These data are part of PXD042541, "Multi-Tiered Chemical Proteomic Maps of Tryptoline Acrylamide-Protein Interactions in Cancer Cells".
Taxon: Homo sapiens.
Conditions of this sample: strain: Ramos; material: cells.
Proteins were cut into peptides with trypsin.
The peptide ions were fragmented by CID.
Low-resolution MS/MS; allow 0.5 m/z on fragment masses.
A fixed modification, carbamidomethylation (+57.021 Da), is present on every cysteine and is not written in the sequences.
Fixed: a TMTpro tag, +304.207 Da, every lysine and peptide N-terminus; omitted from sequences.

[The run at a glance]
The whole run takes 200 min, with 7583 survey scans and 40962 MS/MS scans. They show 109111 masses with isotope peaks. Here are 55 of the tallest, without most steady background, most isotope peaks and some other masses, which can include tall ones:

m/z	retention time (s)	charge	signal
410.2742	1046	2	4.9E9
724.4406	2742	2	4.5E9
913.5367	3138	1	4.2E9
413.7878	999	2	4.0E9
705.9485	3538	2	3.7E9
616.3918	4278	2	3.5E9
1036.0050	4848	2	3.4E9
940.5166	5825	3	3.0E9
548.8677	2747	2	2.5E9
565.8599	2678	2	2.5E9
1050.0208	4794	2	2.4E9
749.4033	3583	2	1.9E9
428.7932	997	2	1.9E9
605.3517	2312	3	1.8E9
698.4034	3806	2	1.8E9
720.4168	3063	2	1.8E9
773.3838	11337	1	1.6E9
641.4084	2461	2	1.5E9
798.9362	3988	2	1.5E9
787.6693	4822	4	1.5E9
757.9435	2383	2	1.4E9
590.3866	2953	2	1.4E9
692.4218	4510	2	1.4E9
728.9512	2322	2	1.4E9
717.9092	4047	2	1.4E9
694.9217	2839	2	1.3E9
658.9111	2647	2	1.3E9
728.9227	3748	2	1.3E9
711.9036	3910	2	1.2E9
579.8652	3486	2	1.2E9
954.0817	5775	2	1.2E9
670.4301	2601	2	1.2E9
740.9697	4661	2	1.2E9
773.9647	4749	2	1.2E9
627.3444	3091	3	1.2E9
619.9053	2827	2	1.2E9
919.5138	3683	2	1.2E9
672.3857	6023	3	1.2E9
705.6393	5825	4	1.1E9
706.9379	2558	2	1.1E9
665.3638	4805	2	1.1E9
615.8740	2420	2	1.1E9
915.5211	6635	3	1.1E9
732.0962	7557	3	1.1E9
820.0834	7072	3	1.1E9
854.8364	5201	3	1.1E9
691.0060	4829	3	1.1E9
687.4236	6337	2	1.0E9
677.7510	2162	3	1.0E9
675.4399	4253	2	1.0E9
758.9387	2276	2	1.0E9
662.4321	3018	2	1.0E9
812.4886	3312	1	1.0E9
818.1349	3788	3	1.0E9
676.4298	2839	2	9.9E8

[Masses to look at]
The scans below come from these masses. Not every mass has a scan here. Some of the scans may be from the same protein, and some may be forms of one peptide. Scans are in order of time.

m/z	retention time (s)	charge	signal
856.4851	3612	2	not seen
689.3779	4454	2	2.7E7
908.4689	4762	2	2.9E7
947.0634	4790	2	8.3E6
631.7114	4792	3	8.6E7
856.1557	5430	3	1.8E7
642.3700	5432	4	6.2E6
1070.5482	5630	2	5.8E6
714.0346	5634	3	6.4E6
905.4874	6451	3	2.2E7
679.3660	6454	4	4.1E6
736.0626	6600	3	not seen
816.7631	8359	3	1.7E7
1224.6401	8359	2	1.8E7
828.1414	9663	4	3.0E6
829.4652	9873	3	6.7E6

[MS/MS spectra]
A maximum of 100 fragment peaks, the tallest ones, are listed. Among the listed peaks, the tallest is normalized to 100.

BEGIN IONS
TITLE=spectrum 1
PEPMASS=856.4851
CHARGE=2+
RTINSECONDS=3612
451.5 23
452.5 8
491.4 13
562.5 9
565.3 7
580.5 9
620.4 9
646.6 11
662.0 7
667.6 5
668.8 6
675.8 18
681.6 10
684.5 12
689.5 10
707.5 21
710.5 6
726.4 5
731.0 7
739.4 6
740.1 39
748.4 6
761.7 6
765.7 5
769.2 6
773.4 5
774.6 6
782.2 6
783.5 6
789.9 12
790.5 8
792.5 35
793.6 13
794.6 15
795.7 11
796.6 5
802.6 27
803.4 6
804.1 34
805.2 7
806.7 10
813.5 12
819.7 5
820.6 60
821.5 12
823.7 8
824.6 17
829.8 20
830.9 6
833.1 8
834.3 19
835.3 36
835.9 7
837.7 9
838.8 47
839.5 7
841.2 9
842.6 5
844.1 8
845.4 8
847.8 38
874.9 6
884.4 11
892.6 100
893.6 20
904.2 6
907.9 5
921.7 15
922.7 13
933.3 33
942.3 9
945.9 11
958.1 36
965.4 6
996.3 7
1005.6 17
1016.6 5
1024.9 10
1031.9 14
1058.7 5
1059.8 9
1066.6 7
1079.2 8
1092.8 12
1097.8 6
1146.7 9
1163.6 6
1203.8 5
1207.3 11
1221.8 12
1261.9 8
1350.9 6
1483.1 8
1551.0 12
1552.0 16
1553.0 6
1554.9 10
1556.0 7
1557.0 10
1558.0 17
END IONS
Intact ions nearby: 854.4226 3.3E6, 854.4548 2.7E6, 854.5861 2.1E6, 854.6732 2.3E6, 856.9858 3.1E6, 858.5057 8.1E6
Fragment annotation: y1 +K 451.5 | y2 +E 580.5 | y3 +T 681.6 | y5 +PN 892.6 | y6 +I 1005.6 | y7 +S 1092.8 | y8 +E 1221.8 | b1 +W 491.4 | b2 +E 620.4 | b3 +S 707.5 | b4 +I 820.6 | b8 1261.9 | y2-H2O 562.5 | y8-H2O 1203.8 | b3-H2O 689.5 | b4-H2O 802.6 | prec-H2O^2+ 847.8 | y1 M+1 452.5 | b4-H2O M+1 803.4 | b4 M+1 821.5 | y5 M+1 893.6
Peptide: WESIPNTEK, probability 99%
From: Zinc finger protein 655 (ZNF655, Q8N720)

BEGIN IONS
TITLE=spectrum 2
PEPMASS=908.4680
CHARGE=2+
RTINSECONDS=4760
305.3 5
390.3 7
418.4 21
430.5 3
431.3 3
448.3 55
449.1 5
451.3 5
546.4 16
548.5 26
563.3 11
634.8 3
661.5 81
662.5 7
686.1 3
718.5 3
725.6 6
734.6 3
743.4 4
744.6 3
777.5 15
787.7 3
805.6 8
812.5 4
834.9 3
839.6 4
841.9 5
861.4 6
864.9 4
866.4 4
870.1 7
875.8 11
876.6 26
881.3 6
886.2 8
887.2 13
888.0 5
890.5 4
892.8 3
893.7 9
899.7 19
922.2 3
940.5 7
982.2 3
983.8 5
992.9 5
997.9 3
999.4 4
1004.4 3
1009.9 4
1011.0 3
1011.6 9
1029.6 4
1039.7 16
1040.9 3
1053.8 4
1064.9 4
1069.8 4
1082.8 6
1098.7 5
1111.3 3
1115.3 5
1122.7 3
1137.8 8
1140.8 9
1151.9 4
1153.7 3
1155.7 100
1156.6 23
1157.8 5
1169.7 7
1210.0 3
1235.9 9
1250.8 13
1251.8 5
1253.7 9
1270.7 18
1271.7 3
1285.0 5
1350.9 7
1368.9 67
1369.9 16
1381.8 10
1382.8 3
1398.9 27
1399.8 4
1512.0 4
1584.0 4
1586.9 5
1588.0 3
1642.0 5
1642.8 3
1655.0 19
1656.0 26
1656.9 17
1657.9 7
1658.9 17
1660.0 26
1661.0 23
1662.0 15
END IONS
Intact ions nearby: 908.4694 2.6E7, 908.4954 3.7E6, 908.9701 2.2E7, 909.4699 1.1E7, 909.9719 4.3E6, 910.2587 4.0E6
Fragment annotation: y3 +WSR 448.3 | y4 +D 563.3 | y6 +TI 777.5 | y7 +Y 940.5 | y8 +A 1011.6 | y9 +S 1098.7 | y10 +G 1155.7 | y11 +D 1270.7 | y12 +Q 1398.9 | b1 +L 418.4 | b3 +QD 661.5 | b4 +G 718.5 | b5 +S 805.6 | b6 +A 876.6 | b7 +Y 1039.7 | b8 +T 1140.8 | b10 +ID 1368.9 | b12 +WS 1642.0 | y12-NH3 1381.8 | b5-H2O 787.7 | b8-H2O 1122.7 | b9-H2O 1235.9 | b10-H2O 1350.9 | a1 390.3 | b2 or y4-NH3 546.4 | b9 or y11-NH3 1253.7 | prec-H2O^2+ 899.7 | y3 M+1 449.1 | b3 M+1 662.5 | b7 M+1 1040.9 | y10 M+1 1156.6 | y11 M+1 1271.7 | b10 M+1 1369.9 | y12-NH3 M+1 1382.8 | y12 M+1 1399.8 | b12 M+1 1642.8
Peptide: LQDGSAYTIDWSR, probability 99%
From: Leukocyte receptor cluster member 8 (LENG8, Q96PV6)

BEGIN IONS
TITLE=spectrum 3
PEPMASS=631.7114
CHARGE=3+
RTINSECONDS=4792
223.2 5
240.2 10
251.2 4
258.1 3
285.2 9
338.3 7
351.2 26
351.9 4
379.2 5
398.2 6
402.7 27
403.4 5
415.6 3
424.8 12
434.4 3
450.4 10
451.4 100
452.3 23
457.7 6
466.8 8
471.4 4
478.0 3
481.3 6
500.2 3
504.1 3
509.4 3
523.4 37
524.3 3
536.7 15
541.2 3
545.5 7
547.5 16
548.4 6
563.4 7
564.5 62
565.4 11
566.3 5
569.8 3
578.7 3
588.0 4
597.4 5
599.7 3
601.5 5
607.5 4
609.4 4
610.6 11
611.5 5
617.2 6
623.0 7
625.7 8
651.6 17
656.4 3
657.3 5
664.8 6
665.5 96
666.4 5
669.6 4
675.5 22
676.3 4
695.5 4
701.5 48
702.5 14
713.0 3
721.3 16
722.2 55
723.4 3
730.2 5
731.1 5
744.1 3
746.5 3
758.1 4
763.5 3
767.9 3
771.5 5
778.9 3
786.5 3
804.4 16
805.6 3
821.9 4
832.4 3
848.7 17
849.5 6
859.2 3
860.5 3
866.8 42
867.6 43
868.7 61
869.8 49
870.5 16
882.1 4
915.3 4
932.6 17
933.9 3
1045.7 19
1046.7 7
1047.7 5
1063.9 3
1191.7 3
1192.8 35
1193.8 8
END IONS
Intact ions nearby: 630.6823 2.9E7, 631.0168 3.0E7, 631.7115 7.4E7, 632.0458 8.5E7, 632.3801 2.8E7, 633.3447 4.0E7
Fragment annotation: y1 +K 451.4 | y2 +I 564.5 | y3 +H 701.5 | y3^2+ 351.2 | y4 +F 848.7 | y4^2+ 424.8 | y6^2+ +QL 545.5 | b3 +EIQ 675.5 | b4 +E 804.4 | b5 +Q 932.6 | b5^2+ 466.8 | b6 +L 1045.7 | b6^2+ 523.4 | b7 +F 1192.8 | b8^2+ +H 665.5 | b9^2+ +I 722.2 | b4-H2O 786.5 | b2 or y2-NH3 547.5 | prec-H2O^3+ 625.7 | y1 M+1 452.3 | y2 M+1 565.4 | b3 M+1 676.3 | y3 M+1 702.5 | b4 M+1 805.6 | y4 M+1 849.5 | b6 M+1 1046.7 | b7 M+1 1193.8
Peptide: EIQEQLFHIK, probability 99%
From: Protein associated with UVRAG as autophagy enhancer (RUBCNL, Q9H714)

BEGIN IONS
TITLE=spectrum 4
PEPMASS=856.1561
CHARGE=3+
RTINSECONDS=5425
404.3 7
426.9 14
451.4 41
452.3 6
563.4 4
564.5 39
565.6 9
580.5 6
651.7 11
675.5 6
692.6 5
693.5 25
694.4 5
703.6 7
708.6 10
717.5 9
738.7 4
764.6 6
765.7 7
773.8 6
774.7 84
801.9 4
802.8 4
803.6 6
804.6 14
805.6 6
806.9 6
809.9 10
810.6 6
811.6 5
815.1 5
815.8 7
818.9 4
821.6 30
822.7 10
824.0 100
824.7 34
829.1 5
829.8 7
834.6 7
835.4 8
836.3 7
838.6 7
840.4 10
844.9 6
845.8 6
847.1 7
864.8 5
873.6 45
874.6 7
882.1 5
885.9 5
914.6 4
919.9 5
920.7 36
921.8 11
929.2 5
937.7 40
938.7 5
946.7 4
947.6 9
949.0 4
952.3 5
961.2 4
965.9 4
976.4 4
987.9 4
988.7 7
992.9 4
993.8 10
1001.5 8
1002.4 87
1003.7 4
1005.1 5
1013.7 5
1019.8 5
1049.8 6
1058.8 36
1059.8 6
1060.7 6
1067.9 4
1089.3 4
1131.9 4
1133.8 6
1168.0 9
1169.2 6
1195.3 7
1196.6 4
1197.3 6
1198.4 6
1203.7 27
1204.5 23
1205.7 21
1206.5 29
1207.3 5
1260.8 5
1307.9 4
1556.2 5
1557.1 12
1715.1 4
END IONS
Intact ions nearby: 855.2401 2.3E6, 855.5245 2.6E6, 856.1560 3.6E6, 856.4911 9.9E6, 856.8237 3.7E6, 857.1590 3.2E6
Fragment annotation: y1 +K 451.4 | y2 +I 564.5 | y3 +E 693.5 | y4 +Q 821.6 | y5 +V 920.7 | y6 +V 1019.8 | y7 +N 1133.8 | y12 1715.1 | b2^2+ +KD 426.9 | b7^2+ 717.5 | b8^2+ +N 774.7 | b9^2+ +V 824.0 | b10^2+ +V 873.6 | b11^2+ +Q 937.7 | b12^2+ +E 1002.4 | b13^2+ +I 1058.8 | y3-H2O 675.5 | y4-H2O 803.6 | y4-NH3 804.6 | b2-H2O 834.6 | b7-H2O^2+ 708.6 | a2 824.7 | y1 M+1 452.3 | y2 M+1 565.6 | y3 M+1 694.4 | y4-NH3 M+1 805.6 | y4 M+1 822.7 | y5 M+1 921.8
Peptide: KDFESSMNVVQEIK, probability 99%
From: Protein associated with UVRAG as autophagy enhancer (RUBCNL, Q9H714)

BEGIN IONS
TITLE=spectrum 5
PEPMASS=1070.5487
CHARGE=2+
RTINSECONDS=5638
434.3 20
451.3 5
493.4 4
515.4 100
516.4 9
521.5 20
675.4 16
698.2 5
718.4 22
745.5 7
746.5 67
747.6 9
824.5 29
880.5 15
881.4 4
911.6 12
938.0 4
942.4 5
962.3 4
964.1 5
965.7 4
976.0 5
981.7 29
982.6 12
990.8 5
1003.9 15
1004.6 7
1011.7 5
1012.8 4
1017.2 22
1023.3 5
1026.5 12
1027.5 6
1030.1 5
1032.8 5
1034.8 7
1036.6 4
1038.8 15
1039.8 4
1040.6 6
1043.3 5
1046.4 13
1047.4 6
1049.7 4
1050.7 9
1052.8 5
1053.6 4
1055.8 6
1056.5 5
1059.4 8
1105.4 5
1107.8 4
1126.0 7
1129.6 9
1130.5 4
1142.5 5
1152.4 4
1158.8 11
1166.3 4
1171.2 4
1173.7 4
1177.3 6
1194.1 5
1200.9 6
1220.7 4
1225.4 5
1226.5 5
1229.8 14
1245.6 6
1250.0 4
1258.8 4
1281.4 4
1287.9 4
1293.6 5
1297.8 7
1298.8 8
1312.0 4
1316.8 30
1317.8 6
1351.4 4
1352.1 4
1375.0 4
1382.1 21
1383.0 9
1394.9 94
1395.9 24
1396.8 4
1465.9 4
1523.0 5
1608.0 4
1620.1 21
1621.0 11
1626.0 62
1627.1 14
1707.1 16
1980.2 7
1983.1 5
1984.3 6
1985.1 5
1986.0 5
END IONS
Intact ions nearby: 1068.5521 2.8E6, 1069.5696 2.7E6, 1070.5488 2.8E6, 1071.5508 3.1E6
Fragment annotation: y4 515.4 | y7 +PPD 824.5 | y8 +S 911.6 | y9 +A 982.6 | y10 +F 1129.6 | y12 +PA 1297.8 | y13 +P 1394.9 | y14 +A 1465.9 | y15 +G 1523.0 | y16 +P 1620.1 | y17 +S 1707.1 | b1 +E 434.3 | b2 +S 521.5 | b4 +PG 675.4 | b5 +A 746.5 | b8 +PPA 1011.7 | b9 +F 1158.8 | b10 +A 1229.8 | b11 +S 1316.8 | b14 +PPD 1626.0 | b11-H2O 1298.8 | b14-H2O 1608.0 | a2 493.4 | a5 718.4 | y4 M+1 516.4 | b5 M+1 747.6 | y10 M+1 1130.5 | b11 M+1 1317.8 | y16 M+1 1621.0 | b14 M+1 1627.1
Peptide: ESPGAPPAFASPPDPWGR, probability 99%
From: Probable fibrosin-1 (FBRS, Q9HAH7)

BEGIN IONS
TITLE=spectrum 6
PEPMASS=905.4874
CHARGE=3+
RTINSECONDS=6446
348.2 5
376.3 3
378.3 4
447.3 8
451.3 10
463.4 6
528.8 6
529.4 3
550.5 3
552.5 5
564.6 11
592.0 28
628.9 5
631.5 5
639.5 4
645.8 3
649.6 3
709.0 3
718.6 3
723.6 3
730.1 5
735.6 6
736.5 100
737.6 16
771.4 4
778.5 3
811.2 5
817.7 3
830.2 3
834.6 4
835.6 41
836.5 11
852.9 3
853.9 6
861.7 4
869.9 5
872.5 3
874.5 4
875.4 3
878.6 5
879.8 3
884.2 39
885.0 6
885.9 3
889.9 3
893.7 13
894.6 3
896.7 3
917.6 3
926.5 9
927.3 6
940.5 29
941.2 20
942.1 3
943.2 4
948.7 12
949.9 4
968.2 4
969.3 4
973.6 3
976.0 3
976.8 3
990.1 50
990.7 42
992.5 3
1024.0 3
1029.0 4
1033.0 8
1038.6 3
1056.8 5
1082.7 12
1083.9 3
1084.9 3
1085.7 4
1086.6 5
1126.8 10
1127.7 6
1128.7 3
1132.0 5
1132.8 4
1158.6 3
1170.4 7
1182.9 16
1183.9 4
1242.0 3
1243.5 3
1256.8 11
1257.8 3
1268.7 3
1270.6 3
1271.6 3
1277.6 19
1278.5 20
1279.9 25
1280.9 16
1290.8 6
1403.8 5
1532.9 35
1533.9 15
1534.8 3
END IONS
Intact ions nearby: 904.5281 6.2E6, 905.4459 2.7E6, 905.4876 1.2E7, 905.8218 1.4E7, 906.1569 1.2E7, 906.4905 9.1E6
Fragment annotation: y1 +K 451.3 | y2 +T 552.5 | y3 +S 639.5 | y4 +P 736.5 | y5 +V 835.6 | y6 +I 948.7 | y7 +H 1085.7 | y8 +P 1182.9 | y8^2+ 592.0 | y10^2+ +FE 730.1 | y12^2+ +AE 830.2 | y14^2+ +DY 969.3 | y17^2+ +PAF 1126.8 | y18^2+ +S 1170.4 | b1 +A 376.3 | b2 +S 463.4 | b4 +PA 631.5 | b5 +F 778.5 | b6 +D 893.7 | b6^2+ 447.3 | b8^2+ +YA 564.6 | b9 +E 1256.8 | b10 +F 1403.8 | b11 +E 1532.9 | b13^2+ +PH 884.2 | b14^2+ +I 940.5 | b15^2+ +V 990.1 | y4-H2O 718.6 | y5-H2O 817.7 | y4 M+1 737.6 | y5 M+1 836.5 | b6 M+1 894.6 | y6 M+1 949.9 | y8 M+1 1183.9 | b9 M+1 1257.8 | b11 M+1 1533.9
Peptide: ASPAFDYAEFEPHIVPSTK, probability 99%
From: Surfeit locus protein 2 (SURF2, Q15527)

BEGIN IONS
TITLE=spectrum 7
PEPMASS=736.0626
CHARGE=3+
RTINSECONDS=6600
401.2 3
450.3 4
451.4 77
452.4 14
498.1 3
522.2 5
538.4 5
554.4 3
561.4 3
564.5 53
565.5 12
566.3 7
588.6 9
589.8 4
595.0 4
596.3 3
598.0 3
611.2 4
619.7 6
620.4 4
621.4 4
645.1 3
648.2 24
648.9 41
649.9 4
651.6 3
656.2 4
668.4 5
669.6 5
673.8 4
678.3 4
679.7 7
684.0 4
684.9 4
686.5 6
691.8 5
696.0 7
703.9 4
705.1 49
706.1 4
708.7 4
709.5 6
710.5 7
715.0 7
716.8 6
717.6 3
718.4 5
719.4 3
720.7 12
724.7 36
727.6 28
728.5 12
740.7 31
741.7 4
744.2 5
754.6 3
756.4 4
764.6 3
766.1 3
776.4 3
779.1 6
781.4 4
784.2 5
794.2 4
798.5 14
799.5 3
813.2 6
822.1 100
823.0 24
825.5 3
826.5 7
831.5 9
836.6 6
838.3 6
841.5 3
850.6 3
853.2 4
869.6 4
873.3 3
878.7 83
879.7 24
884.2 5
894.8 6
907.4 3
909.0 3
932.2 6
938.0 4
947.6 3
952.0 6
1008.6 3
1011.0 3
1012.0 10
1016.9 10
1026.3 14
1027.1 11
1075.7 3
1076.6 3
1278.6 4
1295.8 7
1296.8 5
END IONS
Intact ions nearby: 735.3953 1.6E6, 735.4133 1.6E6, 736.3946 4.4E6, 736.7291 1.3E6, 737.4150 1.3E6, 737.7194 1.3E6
Fragment annotation: y1 +K 451.4 | y2 +I 564.5 | y3 +Y 727.6 | y4 +A 798.5 | b3 +AYE 668.4 | b4 +Y 831.5 | b8^2+ 648.2 | b9^2+ +L 705.1 | b10^2+ +A 740.7 | b11^2+ +Y 822.1 | b12^2+ +I 878.7 | y1 M+1 452.4 | y2 M+1 565.5 | y3 M+1 728.5 | y4 M+1 799.5
Peptide: AYEYDEYGLAYIK, probability 99%
From: Zinc finger protein 655 (ZNF655, Q8N720)

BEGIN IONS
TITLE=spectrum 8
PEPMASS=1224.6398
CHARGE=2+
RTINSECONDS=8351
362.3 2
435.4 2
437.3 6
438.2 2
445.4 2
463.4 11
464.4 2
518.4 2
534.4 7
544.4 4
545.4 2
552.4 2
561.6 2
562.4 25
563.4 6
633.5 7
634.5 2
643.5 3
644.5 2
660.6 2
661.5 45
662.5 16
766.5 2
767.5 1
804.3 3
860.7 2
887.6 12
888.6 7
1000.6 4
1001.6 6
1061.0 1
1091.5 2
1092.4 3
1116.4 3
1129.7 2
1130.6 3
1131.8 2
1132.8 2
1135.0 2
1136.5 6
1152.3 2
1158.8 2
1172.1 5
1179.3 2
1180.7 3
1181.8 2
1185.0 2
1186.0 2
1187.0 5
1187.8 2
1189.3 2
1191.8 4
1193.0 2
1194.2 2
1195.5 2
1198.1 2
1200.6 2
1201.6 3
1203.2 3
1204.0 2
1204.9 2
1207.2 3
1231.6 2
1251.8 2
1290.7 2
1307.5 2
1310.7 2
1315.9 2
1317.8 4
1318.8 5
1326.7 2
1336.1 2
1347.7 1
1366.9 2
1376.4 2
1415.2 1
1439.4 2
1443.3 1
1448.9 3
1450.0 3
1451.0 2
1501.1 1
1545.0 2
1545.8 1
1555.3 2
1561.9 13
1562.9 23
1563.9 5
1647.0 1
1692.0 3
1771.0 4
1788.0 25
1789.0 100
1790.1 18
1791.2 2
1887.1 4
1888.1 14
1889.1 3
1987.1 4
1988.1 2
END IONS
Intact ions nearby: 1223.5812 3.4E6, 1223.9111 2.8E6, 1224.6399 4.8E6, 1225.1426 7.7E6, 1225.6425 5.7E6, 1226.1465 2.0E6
Fragment annotation: y3 +VYR 437.3 | y4 +D 552.4 | y6 +TL 766.5 | y8 +SF 1000.6 | y11 +STE 1317.8 | y13 +PF 1561.9 | y15 +PE 1788.0 | y16 +V 1887.1 | b1 +G 362.3 | b2 +T 463.4 | b3 +V 562.4 | b4 +V 661.5 | b6 +PE 887.6 | b11 1448.9 | b3-H2O 544.4 | b4-H2O 643.5 | a4 633.5 | y3 M+1 438.2 | b2 M+1 464.4 | b3-H2O M+1 545.4 | b3 M+1 563.4 | b4 M+1 662.5 | y6 M+1 767.5 | b6 M+1 888.6
Peptide: GTVVPEPFSTESFTLDVYR, probability 99%
From: UDP-N-acetylglucosamine transferase subunit ALG13 (ALG13, Q9NP73)

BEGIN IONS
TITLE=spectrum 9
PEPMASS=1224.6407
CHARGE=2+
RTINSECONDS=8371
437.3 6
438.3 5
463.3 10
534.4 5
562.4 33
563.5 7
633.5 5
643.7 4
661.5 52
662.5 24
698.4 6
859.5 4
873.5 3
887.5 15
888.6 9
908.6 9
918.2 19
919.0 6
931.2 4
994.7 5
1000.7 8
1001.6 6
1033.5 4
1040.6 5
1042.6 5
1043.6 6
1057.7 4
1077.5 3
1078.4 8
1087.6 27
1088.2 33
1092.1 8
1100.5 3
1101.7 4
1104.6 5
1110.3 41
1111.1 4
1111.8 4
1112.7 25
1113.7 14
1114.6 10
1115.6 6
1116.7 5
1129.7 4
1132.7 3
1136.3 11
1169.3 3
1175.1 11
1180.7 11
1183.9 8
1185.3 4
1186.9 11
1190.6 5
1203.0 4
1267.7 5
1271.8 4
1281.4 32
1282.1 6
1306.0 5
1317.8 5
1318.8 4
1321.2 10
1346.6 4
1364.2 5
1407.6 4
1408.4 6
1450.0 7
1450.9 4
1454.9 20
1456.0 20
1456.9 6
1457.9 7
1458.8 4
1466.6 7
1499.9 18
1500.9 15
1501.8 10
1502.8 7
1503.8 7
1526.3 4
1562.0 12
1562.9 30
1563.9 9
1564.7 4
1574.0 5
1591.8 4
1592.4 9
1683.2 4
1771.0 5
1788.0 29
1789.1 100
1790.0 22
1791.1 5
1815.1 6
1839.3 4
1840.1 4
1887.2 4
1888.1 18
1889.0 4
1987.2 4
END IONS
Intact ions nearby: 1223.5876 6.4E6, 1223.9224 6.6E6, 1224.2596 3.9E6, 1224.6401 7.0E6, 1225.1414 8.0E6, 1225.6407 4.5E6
Same precursor as scan 8 and at about the same time. Recurring here: scan 8's b3, b4, b6, y3, y8, y11, y13 and y15.
Fragment annotation: y3 +VYR 437.3 | y8 1000.7 | y9 +E 1129.7 | y11 +ST 1317.8 | y13 +PF 1562.0 | y15 +PE 1788.0 | b2 +GT 463.3 | b3 +V 562.4 | b4 +V 661.5 | b6 +PE 887.5 | y9-NH3 1112.7 | y15-NH3 1771.0 | b4-H2O 643.7 | a4 633.5 | a6 859.5 | b3 M+1 563.5 | b4 M+1 662.5 | b6 M+1 888.6 | y8 M+1 1001.6 | y11 M+1 1318.8
Peptide: GTVVPEPFSTESFTLDVYR, probability 99%
From: UDP-N-acetylglucosamine transferase subunit ALG13 (ALG13, Q9NP73)

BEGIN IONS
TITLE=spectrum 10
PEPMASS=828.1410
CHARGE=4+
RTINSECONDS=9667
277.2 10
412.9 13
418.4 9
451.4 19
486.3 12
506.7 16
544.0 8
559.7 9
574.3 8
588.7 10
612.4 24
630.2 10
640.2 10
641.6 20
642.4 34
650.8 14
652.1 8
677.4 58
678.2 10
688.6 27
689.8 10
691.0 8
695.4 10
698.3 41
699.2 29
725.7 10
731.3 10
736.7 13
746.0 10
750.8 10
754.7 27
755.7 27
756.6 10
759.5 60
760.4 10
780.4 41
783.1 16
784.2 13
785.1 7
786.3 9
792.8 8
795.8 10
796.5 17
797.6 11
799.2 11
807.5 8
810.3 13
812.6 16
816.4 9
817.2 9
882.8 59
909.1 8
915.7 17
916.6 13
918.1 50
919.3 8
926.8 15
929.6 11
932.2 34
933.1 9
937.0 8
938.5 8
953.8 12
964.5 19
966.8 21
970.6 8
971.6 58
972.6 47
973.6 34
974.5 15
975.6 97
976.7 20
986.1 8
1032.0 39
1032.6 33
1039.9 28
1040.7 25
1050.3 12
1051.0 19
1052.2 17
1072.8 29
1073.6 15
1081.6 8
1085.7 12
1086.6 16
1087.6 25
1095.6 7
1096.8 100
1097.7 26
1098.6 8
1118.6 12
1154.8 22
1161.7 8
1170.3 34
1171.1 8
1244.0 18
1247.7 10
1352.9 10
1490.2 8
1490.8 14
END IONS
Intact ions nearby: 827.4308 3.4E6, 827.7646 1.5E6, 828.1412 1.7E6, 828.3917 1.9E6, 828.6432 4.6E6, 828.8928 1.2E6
Fragment annotation: y12^2+ 759.5 | y14^2+ +MD 882.8 | y15^2+ +A 918.1 | y16^2+ +D 975.6 | y17^2+ +L 1032.0 | y17^3+ 688.6 | y18^2+ +E 1096.8 | y19^2+ +F 1170.3 | y19^3+ 780.4 | b3 +EQD 677.4 | b5 +FF 971.6 | b6 +F 1118.6 | b7 +E 1247.7 | b20^2+ 1352.9 | b22^2+ +CD 1490.2 | y15-H2O^2+ 909.1 | b4-NH3 807.5 | b3 M+1 678.2
Peptide: EQDFFFELDAMDHLQSFIADCDRR, probability 99%
From: Putative RNA-binding protein Luc7-like 2 (LUC7L2, Q9Y383)

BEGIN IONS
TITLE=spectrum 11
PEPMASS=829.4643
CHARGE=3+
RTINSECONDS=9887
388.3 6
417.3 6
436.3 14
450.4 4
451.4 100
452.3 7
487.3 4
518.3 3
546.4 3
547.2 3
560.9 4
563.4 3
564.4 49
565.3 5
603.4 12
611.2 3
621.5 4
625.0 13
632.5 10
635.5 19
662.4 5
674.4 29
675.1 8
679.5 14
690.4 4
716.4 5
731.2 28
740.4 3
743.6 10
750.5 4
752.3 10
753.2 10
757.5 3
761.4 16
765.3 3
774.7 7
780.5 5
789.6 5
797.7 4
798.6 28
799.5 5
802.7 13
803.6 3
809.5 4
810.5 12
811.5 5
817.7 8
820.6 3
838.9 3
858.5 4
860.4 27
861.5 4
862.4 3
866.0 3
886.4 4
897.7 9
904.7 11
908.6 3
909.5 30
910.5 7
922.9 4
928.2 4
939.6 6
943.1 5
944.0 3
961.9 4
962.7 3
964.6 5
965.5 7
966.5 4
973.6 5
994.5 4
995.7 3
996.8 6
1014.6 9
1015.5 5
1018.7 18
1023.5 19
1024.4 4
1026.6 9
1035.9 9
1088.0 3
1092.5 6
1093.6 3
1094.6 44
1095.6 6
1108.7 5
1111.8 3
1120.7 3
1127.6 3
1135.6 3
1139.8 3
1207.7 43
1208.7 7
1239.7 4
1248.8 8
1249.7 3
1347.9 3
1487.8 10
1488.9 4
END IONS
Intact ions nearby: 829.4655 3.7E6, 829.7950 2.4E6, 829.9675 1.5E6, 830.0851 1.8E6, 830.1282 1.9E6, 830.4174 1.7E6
Fragment annotation: y1 +K 451.4 | y2 +I 564.4 | y3 +D 679.5 | y4 +M 810.5 | y5 +E 939.6 | y6 +S 1026.6 | y7 +I 1139.8 | y11^2+ 789.6 | b1 +M 436.3 | b6 909.5 | b8 +PE 1135.6 | b9 +I 1248.8 | b9^2+ 625.0 | b10^2+ +V 674.4 | b11^2+ +I 731.2 | b14^2+ +SEM 904.7 | b16^2+ +DI 1018.7 | y2-H2O 546.4 | y1 M+1 452.3 | y2 M+1 565.3 | y4 M+1 811.5 | b6 M+1 910.5 | b9 M+1 1249.7
Peptide: MPGGYVPEIVISEMDIK, probability 99%
From: UDP-N-acetylglucosamine transferase subunit ALG13 (ALG13, Q9NP73)

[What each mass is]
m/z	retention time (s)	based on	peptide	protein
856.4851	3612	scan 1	WESIPNTEK	ZNF655
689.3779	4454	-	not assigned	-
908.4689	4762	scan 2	LQDGSAYTIDWSR	LENG8
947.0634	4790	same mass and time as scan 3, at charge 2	EIQEQLFHIK	RUBCNL
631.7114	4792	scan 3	EIQEQLFHIK	RUBCNL
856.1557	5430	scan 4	KDFESSMNVVQEIK	RUBCNL
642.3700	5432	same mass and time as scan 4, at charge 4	KDFESSMNVVQEIK	RUBCNL
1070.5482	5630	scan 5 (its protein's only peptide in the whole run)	ESPGAPPAFASPPDPWGR	FBRS (rests on one peptide)
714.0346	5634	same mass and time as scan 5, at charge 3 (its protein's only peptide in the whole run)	ESPGAPPAFASPPDPWGR	FBRS (rests on one peptide)
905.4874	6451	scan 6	ASPAFDYAEFEPHIVPSTK	SURF2
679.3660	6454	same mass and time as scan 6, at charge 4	ASPAFDYAEFEPHIVPSTK	SURF2
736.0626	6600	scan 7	AYEYDEYGLAYIK	ZNF655
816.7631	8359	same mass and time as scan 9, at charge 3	GTVVPEPFSTESFTLDVYR	ALG13
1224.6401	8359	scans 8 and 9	GTVVPEPFSTESFTLDVYR	ALG13
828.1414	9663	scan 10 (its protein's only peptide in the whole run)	EQDFFFELDAMDHLQSFIADCDRR	LUC7L2 (rests on one peptide)
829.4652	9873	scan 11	MPGGYVPEIVISEMDIK	ALG13

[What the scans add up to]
- Scans 1 and 7: 2 peptides of Zinc finger protein 655 (ZNF655, Q8N720). These scans cover residues 202-210 and 357-369 of its 491 residues.
- Scans 3 and 4: 2 peptides of Protein associated with UVRAG as autophagy enhancer (RUBCNL, Q9H714). These scans cover residues 382-395 and 524-533 of its 662 residues.
- Scans 8, 9 and 11: 2 peptides of UDP-N-acetylglucosamine transferase subunit ALG13 (ALG13, Q9NP73). These scans cover residues 44-62 and 568-584 of its 1137 residues.